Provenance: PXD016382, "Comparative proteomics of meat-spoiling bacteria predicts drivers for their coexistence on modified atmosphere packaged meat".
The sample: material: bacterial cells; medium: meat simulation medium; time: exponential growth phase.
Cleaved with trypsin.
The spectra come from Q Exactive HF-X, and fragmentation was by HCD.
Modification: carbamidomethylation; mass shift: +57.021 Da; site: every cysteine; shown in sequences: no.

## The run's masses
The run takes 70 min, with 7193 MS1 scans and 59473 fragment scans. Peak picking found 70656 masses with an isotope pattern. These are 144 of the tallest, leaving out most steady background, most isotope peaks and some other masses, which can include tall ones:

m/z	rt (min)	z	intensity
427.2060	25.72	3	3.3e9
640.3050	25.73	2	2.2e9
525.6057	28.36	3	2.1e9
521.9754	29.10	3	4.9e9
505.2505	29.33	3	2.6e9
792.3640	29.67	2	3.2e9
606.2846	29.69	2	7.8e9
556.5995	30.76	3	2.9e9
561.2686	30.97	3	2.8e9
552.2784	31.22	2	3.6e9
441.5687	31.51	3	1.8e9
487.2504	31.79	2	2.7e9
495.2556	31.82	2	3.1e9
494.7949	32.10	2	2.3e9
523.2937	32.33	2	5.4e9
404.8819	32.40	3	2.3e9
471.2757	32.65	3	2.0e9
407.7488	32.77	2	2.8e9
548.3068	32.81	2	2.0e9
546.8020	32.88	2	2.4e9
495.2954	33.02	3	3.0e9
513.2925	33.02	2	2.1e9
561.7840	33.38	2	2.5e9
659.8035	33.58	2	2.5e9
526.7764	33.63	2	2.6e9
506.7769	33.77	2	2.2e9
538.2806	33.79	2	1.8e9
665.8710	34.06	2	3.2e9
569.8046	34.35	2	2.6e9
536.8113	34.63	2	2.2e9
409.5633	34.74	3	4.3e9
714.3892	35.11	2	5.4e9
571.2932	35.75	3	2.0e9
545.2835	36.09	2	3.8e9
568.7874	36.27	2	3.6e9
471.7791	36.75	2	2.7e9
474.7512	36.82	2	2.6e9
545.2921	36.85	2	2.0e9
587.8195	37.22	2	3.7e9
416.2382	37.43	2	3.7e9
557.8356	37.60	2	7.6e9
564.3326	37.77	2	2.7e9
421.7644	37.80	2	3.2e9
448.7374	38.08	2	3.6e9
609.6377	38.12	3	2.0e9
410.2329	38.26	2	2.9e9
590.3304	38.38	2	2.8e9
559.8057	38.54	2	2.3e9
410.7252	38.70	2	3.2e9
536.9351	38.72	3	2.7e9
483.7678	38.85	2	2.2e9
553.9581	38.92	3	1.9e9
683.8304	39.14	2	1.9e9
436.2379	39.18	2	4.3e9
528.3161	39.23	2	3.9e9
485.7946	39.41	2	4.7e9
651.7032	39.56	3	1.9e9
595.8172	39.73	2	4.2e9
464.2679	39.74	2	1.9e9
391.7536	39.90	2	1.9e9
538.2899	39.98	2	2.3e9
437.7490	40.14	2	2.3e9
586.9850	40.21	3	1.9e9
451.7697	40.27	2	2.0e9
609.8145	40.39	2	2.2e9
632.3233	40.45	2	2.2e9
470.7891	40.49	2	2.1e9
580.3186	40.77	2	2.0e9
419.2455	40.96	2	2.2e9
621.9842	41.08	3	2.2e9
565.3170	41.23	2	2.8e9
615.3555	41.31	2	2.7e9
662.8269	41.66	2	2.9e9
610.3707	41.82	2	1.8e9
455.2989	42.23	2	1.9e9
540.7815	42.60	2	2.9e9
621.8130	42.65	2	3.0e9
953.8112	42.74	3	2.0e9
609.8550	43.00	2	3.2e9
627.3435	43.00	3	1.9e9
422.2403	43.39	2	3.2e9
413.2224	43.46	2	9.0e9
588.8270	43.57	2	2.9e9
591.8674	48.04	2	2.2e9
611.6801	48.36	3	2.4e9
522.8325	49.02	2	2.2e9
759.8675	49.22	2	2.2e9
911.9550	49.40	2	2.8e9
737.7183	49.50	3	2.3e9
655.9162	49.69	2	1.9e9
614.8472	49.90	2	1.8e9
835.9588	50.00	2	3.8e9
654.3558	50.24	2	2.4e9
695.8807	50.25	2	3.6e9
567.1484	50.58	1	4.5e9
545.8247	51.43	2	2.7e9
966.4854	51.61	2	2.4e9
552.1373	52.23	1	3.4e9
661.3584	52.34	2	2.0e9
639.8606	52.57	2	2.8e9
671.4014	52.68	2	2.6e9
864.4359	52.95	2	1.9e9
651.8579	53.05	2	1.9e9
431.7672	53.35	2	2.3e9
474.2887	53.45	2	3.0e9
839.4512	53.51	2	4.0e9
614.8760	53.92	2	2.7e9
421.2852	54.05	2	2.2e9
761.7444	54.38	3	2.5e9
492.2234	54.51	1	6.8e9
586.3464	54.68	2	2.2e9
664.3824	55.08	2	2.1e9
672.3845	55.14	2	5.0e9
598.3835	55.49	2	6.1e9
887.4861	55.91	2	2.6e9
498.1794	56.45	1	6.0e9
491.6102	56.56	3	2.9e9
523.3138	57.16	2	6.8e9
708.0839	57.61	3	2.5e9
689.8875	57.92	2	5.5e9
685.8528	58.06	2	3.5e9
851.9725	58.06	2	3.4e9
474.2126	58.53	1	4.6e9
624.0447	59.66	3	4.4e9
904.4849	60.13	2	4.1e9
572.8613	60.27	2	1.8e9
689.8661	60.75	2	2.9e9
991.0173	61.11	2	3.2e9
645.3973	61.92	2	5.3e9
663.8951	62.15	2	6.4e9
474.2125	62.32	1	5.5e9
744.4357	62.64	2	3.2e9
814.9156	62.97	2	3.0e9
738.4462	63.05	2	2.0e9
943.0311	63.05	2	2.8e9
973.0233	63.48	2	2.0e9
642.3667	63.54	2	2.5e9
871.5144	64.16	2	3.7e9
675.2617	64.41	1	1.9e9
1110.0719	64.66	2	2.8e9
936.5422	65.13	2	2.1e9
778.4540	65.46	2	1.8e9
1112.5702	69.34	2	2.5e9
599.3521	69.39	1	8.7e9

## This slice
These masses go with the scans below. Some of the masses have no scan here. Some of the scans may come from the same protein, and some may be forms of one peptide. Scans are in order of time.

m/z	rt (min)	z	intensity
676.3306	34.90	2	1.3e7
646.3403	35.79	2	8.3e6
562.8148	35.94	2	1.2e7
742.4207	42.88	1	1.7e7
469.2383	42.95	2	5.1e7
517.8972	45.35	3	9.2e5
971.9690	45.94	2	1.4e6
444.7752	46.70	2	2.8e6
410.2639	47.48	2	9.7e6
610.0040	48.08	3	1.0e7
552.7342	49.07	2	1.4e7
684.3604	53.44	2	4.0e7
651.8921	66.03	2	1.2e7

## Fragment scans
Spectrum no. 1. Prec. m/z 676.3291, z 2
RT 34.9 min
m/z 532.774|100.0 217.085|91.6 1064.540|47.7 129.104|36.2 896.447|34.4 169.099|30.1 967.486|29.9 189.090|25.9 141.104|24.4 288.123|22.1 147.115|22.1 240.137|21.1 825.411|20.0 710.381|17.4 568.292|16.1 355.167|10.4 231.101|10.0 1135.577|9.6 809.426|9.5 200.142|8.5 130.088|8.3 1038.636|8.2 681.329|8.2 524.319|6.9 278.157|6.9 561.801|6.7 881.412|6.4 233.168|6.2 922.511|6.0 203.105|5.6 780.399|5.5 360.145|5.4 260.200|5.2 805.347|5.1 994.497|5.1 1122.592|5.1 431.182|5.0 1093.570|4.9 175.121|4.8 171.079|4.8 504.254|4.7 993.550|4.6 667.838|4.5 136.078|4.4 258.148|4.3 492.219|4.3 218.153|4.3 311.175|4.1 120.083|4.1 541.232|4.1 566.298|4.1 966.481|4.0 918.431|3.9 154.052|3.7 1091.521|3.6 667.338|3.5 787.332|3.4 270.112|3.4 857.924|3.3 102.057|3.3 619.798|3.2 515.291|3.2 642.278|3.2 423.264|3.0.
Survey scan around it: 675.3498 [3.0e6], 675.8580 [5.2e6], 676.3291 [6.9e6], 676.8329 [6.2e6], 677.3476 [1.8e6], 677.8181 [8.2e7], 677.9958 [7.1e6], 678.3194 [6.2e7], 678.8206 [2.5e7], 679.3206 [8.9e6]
Putative IDs: {"SEAPAADGETYIK": 0.99}
Fragment annotation: 532.774: y10²⁺; 217.085: b2; 1064.540: y10; 129.104: y1-H2O; 896.447: y8; 169.099: internal AP; 967.486: y9; 189.090: a2; 141.104: internal AP-CO; 288.123: b3; 147.115: y1; 240.137: internal APA; 825.411: y7; 710.381: y6; 568.292: y11²⁺; 355.167: internal PAAD; 1135.577: y11; 130.088: y1-NH3; 524.319: y4; 260.200: y2; 136.078: imm(Y); 311.175: internal APAA; 541.232: internal PAADGE; 270.112: b3-H2O; 102.057: imm(E); 642.278: b7; 423.264: y3
Likely interfering peptide: TEEALKDVYER (2+), giving 175.121: y1; 231.101: b2; 360.145: b3; 431.182: b4; 566.298: y4; 681.329: y5; 809.426: y6; 922.511: y7; 993.550: y8; 1122.592: y9

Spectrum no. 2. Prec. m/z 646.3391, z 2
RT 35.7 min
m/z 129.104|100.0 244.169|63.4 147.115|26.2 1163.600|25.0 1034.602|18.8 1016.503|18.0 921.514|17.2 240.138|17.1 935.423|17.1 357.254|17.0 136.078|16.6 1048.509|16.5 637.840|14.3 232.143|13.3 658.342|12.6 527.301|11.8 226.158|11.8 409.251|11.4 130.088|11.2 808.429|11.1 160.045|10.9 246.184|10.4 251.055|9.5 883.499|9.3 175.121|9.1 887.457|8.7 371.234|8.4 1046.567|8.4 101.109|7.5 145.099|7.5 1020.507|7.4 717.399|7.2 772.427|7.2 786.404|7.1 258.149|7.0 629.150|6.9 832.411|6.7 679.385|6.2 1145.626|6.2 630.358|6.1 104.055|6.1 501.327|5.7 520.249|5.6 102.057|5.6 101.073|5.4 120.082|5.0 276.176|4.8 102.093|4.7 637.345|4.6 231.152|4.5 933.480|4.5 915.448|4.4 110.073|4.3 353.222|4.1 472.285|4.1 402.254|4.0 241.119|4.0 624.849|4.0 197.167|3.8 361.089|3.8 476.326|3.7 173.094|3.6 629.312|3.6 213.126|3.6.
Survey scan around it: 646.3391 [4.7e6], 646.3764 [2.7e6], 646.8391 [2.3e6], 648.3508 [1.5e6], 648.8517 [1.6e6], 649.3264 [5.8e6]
Putative IDs: {"KFEDNSVDLPK": 0.99}
Fragment annotation: 129.104: y1-H2O; 244.169: y2; 147.115: y1; 1016.503: y9; 935.423: b8; 357.254: y3; 1048.509: b9; 226.158: y2-H2O; 130.088: y1-NH3; 887.457: y8; 101.109: a1; 1020.507: a9; 772.427: y7; 520.249: b4; 102.057: imm(E); 120.082: imm(F); 276.176: b2; 472.285: y4
Likely interfering peptide: KEILENGVYVK (2+), giving 246.184: y2; 258.149: b2; 371.234: b3; 409.251: y3; 679.385: y6; 808.429: y7; 883.499: b8; 921.514: y8; 1034.602: y9; 1046.567: b9

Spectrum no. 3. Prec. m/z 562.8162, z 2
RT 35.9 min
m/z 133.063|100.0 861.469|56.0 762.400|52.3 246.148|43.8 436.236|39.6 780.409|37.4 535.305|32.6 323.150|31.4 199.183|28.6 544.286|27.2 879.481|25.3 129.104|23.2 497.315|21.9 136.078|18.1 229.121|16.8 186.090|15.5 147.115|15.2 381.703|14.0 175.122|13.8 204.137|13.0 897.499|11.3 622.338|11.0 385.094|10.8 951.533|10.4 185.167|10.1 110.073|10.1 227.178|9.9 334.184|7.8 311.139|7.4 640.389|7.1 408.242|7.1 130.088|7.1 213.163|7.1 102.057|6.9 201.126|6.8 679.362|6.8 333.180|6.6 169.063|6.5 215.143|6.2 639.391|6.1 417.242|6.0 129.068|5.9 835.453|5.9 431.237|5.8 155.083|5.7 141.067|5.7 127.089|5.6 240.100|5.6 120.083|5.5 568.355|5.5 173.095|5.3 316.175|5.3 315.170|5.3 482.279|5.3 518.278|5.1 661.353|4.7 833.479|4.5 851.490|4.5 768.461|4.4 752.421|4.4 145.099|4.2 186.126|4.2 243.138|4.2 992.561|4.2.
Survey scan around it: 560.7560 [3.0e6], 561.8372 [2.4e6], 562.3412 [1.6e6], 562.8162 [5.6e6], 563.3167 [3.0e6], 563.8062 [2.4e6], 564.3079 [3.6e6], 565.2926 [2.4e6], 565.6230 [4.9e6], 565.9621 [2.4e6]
Putative IDs: {"ANHIVSGTVIN": 0.99}
Fragment annotation: 133.063: y1; 861.469: b9-H2O; 762.400: b8-H2O; 246.148: y2; 436.236: b4; 780.409: b8; 535.305: b5; 323.150: b3; 879.481: b9; 229.121: y2-NH3; 186.090: b2; 381.703: b8-H2O²⁺; 622.338: b6; 185.167: internal IV-CO; 110.073: imm(H); 408.242: a4; 213.163: internal IV; 201.126: internal TV; 679.362: b7; 169.063: b2-NH3; 431.237: b9-H2O²⁺; 518.278: b5-NH3; 661.353: b7-H2O; 851.490: a9; 992.561: b10

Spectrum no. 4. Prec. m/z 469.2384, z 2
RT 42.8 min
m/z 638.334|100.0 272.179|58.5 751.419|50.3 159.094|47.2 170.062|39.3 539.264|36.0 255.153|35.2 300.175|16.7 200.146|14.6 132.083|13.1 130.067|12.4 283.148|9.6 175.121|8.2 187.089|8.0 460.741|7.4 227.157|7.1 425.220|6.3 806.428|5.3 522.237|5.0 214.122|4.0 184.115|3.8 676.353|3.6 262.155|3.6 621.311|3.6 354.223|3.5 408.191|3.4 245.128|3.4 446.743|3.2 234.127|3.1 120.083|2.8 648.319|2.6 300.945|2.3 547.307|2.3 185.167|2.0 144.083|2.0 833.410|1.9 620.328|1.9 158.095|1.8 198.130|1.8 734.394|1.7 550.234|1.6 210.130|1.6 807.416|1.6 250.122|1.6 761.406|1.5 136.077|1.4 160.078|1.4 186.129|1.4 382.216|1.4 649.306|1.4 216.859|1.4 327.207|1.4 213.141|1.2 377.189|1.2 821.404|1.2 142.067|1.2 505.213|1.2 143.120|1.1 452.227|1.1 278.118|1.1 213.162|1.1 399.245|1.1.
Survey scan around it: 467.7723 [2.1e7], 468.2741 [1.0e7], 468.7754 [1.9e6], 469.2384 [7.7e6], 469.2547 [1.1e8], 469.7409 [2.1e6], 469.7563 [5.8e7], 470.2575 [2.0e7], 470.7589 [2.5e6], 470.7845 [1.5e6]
Putative IDs: {"NFEQLMR": 0.90}
Fragment annotation: 175.121: y1; 676.353: y5; 234.127: a2; 120.083: imm(F); 547.307: y4; 158.095: y1-NH3

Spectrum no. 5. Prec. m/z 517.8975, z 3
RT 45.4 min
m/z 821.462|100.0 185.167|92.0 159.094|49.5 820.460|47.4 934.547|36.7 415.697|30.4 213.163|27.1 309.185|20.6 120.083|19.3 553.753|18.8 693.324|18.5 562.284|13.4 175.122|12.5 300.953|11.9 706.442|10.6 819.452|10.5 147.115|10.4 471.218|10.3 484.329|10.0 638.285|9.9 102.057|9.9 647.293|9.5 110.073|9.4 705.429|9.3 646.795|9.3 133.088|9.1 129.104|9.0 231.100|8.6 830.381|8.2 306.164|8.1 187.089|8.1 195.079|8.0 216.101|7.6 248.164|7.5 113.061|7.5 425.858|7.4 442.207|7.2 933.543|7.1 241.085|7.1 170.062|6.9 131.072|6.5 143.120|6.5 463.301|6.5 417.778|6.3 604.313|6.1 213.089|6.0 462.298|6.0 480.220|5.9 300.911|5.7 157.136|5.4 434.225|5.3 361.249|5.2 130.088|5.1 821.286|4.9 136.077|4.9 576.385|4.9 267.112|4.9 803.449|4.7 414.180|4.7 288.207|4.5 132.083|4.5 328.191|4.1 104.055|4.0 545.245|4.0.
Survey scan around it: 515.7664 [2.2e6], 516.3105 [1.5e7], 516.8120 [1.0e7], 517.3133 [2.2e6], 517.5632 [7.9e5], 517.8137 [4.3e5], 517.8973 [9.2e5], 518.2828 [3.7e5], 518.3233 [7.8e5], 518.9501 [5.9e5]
Putative IDs: {"EEWFEHMQQMR as its M+1 isotope": 0.99}
Fragment annotation: 159.094: imm(W); 415.697: y6²⁺; 120.083: imm(F); 553.753: y8²⁺; 693.324: y5; 562.284: y4; 175.122: y1; 471.218: y7-H2O²⁺; 638.285: y9-NH3²⁺; 102.057: a1; 647.293: y9²⁺+i; 110.073: imm(H); 646.795: y9²⁺; 231.100: a2; 830.381: y6; 306.164: y2; 241.085: b2-H2O; 480.220: y7²⁺; 434.225: y3; 414.180: internal FEH; 104.055: imm(M); 545.245: y8-NH3²⁺

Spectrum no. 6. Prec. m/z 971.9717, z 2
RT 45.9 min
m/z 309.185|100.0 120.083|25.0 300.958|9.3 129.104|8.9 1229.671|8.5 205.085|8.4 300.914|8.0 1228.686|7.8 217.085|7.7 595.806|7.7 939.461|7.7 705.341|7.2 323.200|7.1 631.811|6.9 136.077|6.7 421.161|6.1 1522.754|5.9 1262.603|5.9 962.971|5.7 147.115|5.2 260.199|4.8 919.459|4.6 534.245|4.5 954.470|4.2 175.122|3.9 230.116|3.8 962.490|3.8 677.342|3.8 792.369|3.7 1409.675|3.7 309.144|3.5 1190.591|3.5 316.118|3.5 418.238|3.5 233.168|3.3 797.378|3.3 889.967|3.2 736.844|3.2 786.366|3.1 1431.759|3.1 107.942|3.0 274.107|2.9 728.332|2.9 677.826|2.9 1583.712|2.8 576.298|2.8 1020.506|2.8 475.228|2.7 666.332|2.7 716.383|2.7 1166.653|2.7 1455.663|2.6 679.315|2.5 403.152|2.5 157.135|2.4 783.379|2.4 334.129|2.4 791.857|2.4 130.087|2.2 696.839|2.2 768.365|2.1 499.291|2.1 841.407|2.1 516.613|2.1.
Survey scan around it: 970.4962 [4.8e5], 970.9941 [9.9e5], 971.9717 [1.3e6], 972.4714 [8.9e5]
Putative IDs: {"KIAADEQYTNQFLSEGE": 0.99}
Fragment annotation: 120.083: imm(F); 205.085: y2; 705.341: b12²⁺; 631.811: b11²⁺; 136.077: imm(Y); 421.161: y4; 1522.754: b13; 1262.603: b11; 962.971: precursor-H2O²⁺; 919.459: b8; 534.245: y5; 1409.675: b12; 316.118: y3-H2O; 274.107: internal SEG; 1020.506: b9; 403.152: y4-H2O; 334.129: y3; 696.839: b12-NH3²⁺; 499.291: b5

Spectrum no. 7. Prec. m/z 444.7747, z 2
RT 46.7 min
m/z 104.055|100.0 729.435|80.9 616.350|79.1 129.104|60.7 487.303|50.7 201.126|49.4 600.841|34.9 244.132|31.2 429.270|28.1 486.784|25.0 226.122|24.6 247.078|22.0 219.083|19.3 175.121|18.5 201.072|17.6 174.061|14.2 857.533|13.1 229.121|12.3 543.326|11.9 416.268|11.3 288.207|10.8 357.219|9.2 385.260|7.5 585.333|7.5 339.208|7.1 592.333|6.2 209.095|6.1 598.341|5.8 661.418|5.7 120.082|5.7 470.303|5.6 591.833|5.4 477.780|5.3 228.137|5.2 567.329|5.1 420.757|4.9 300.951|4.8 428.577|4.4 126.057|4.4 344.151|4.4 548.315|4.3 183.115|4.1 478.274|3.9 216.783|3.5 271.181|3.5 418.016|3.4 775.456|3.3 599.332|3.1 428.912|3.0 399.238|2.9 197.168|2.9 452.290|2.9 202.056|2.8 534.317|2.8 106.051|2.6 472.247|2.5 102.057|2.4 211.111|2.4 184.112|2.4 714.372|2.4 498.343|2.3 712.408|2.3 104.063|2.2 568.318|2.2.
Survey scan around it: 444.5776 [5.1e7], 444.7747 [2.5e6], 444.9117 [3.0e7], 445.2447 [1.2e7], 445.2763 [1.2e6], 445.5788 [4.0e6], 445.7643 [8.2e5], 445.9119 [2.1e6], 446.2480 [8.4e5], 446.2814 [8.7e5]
Putative IDs: {"LNYLPLR": 0.90}
Fragment annotation: 175.121: y1; 288.207: y2; 385.260: y3; 228.137: b2; 271.181: y2-NH3; 775.456: y6; 211.111: b2-NH3; 498.343: y4

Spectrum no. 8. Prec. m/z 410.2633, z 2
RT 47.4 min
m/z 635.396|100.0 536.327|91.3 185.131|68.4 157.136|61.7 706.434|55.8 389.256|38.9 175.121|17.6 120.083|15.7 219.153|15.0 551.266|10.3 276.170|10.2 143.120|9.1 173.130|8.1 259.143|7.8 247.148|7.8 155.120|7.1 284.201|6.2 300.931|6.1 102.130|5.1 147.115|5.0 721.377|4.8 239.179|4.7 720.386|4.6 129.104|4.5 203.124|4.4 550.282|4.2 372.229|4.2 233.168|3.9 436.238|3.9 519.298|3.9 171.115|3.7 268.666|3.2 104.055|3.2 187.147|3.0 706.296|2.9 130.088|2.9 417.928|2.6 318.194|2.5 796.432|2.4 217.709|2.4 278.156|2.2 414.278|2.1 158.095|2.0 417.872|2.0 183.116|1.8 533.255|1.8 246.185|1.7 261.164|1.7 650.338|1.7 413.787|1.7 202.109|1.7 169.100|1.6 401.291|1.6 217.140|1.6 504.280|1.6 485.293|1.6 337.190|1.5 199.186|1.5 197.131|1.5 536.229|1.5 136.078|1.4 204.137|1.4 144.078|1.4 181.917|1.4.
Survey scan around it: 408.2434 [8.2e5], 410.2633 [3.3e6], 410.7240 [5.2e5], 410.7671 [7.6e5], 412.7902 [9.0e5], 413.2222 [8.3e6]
Putative IDs: {"LAVFLTR": 0.99}
Fragment annotation: 635.396: y5; 536.327: y4; 185.131: b2; 157.136: a2; 706.434: y6; 389.256: y3; 175.121: y1; 120.083: imm(F); 219.153: internal VF-CO; 276.170: y2; 143.120: internal AV-CO; 259.143: y2-NH3; 247.148: internal VF; 284.201: b3; 372.229: y3-NH3; 233.168: internal FL-CO; 519.298: y4-NH3; 171.115: internal AV; 268.666: y4²⁺; 158.095: y1-NH3; 261.164: internal FL

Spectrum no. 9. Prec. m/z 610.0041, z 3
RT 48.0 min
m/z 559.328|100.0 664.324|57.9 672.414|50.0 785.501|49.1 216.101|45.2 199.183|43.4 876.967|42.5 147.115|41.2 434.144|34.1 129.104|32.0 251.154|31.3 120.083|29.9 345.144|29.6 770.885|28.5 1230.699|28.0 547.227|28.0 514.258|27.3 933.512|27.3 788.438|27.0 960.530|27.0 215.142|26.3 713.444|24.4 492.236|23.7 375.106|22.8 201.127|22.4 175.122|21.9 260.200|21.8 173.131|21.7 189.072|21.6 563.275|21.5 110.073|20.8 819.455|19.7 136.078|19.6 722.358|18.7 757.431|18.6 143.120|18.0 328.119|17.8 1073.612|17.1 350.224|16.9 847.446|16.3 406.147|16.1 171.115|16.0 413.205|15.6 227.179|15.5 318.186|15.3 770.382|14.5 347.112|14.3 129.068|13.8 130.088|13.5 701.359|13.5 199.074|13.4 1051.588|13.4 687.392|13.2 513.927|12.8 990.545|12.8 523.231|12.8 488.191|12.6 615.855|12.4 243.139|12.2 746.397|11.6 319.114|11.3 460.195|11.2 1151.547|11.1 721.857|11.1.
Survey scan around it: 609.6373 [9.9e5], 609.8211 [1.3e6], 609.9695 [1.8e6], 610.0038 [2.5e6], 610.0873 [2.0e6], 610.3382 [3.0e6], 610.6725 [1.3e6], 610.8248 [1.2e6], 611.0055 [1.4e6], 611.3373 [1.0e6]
Putative IDs: {"VTLIHLTESGITASEEK": 0.99}
Fragment annotation: 664.324: y6; 147.115: y1; 129.104: y1-H2O; 492.236: y4; 201.127: b2; 173.131: a2; 563.275: y5; 110.073: imm(H); 130.088: y1-NH3; 701.359: y13²⁺; 1051.588: b10; 1151.547: y11

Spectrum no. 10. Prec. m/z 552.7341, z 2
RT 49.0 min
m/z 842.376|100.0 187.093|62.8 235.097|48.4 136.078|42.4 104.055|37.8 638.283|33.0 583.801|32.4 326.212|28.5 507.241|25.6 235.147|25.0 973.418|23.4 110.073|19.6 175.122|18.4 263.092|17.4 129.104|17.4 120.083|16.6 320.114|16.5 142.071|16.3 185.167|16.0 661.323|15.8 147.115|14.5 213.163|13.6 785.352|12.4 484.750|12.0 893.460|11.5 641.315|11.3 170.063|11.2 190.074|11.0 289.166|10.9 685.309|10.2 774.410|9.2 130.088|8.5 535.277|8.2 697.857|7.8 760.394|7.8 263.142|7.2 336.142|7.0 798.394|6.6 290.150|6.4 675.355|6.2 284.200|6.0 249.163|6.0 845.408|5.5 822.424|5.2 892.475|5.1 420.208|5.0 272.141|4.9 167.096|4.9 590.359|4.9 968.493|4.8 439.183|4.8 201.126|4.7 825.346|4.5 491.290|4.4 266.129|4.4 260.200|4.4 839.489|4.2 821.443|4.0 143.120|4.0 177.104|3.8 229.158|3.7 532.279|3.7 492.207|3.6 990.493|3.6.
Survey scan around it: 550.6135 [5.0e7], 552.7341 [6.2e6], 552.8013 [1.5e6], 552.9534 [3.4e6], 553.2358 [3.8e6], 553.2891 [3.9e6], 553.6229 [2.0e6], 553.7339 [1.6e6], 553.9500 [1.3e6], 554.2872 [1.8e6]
Putative IDs: {"MMGFMSMNR": 0.99}
Fragment annotation: 842.376: y7; 235.097: a2; 104.055: imm(M); 638.283: y5; 507.241: y4; 973.418: y8; 175.122: y1; 263.092: b2; 120.083: imm(F); 320.114: b3; 785.352: y6; 289.166: y2; 336.142: internal MGF; 420.208: y3; 272.141: y2-NH3; 825.346: y7-NH3

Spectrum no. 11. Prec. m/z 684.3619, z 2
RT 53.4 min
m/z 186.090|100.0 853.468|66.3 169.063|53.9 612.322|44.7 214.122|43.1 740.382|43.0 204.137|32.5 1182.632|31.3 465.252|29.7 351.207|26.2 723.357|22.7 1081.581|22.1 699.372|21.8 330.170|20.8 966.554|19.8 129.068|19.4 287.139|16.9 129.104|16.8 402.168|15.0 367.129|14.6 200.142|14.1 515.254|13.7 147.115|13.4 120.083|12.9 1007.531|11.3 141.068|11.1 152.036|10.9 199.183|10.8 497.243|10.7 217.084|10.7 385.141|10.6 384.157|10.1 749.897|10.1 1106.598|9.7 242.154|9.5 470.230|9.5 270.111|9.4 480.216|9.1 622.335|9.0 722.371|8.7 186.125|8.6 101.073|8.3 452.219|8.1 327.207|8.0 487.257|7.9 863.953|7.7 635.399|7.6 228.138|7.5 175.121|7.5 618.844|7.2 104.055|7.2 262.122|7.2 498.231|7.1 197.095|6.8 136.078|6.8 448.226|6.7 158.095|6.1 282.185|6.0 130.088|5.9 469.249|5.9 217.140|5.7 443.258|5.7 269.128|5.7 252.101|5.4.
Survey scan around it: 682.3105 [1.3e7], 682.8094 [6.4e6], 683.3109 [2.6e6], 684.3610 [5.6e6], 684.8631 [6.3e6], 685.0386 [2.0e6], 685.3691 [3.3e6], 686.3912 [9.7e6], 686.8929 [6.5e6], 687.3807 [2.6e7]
Putative IDs: {"GQTDIIQFNFGK": 0.99}
Fragment annotation: 186.090: b2; 853.468: y7; 169.063: b2-NH3; 612.322: y5; 740.382: y6; 204.137: y2; 1182.632: y10; 465.252: y4; 351.207: y3; 723.357: y6-NH3; 1081.581: y9; 330.170: internal TDI; 966.554: y8; 287.139: b3; 129.104: y1-H2O; 402.168: b4; 515.254: b5; 147.115: y1; 120.083: imm(F); 497.243: b5-H2O; 217.084: internal TD; 385.141: b4-NH3; 384.157: b4-H2O; 242.154: internal IQ; 270.111: b3-NH3; 186.125: y2-H2O; 101.073: imm(Q); 487.257: a5; 262.122: internal FN; 498.231: b5-NH3; 448.226: y4-NH3; 158.095: a2; 130.088: y1-NH3; 443.258: internal TDII; 269.128: b3-H2O

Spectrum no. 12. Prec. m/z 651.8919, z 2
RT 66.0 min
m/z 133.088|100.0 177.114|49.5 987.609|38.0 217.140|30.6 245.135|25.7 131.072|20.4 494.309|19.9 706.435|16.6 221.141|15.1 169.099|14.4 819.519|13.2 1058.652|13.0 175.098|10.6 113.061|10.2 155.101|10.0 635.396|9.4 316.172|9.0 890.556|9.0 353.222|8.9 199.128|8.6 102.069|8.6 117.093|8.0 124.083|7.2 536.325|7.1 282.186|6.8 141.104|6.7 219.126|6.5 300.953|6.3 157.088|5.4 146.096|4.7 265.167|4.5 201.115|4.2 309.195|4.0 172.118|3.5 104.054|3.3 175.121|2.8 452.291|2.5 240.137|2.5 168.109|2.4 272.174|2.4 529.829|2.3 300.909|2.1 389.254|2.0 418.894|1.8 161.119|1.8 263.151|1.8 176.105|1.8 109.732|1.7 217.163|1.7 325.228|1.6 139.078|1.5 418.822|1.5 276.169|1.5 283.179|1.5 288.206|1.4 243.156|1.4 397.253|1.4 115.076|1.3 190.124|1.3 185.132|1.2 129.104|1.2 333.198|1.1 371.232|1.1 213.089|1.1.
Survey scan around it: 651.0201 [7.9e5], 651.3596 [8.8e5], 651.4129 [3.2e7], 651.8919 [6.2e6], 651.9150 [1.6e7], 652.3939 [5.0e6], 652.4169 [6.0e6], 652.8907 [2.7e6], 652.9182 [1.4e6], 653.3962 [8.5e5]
Against scan 8, this peptide measures about 483.26 Da heavier. Shared peaks include that scan's y1, y2, y3, y4, y5 and y6.
Putative IDs: {"MLAPALAVFLTR": 0.99}
Fragment annotation: 987.609: y9; 217.140: a2; 245.135: b2; 494.309: y9²⁺; 706.435: y6; 819.519: y7; 1058.652: y10; 635.396: y5; 316.172: b3; 890.556: y8; 353.222: internal LAPA; 536.325: y4; 282.186: internal LAP; 104.054: imm(M); 175.121: y1; 452.291: internal PALAV; 240.137: internal APA; 529.829: y10²⁺; 389.254: y3; 276.169: y2

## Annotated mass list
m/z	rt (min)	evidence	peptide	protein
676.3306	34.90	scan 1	SEAPAADGETYIK	ABC transporter permease (A0A2R8A252)
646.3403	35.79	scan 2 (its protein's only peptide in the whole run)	KFEDNSVDLPK	CidA/LrgA family protein (A0A2R8A1L4) (rests on one peptide)
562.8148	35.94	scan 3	ANHIVSGTVIN	ABC transporter permease (A0A2R8A252)
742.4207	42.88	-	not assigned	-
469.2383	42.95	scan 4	NFEQLMR	MarR family transcriptional regulator (A0A7Z8D1P9)
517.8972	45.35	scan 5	EEWFEHMQQMR as its M+1 isotope	MarR family transcriptional regulator (A0A7Z8D1P9)
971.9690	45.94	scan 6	KIAADEQYTNQFLSEGE	ABC transporter substrate-binding protein (A0A7Z8G5T9)
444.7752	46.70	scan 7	LNYLPLR	ABC transporter substrate-binding protein (A0A7Z8G5T9)
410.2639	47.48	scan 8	LAVFLTR	ABC transporter permease (A0A2R8A252)
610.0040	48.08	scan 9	VTLIHLTESGITASEEK	MarR family transcriptional regulator (A0A7Z8D1P9)
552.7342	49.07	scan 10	MMGFMSMNR	MarR family transcriptional regulator (A0A7Z8D1P9)
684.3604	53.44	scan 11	GQTDIIQFNFGK	ABC transporter permease (A0A2R8A252)
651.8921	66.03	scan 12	MLAPALAVFLTR	ABC transporter permease (A0A2R8A252)

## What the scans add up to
- Scans 1, 3, 8, 11 and 12: 5 peptides of ABC transporter permease (CKN69_12500, A0A2R8A252). These scans cover residues 95-117, 124-135 and 305-317 of its 319 residues.
- Scans 4, 5, 9 and 10: 4 peptides of MarR family transcriptional regulator (CKN69_01275, A0A7Z8D1P9). These scans cover residues 11-17, 22-30, 92-108 and 147-157 of its 216 residues.
- Scans 6 and 7: 2 peptides of ABC transporter substrate-binding protein (CKN69_05210, A0A7Z8G5T9). These scans cover residues 206-212 and 318-334 of its 334 residues.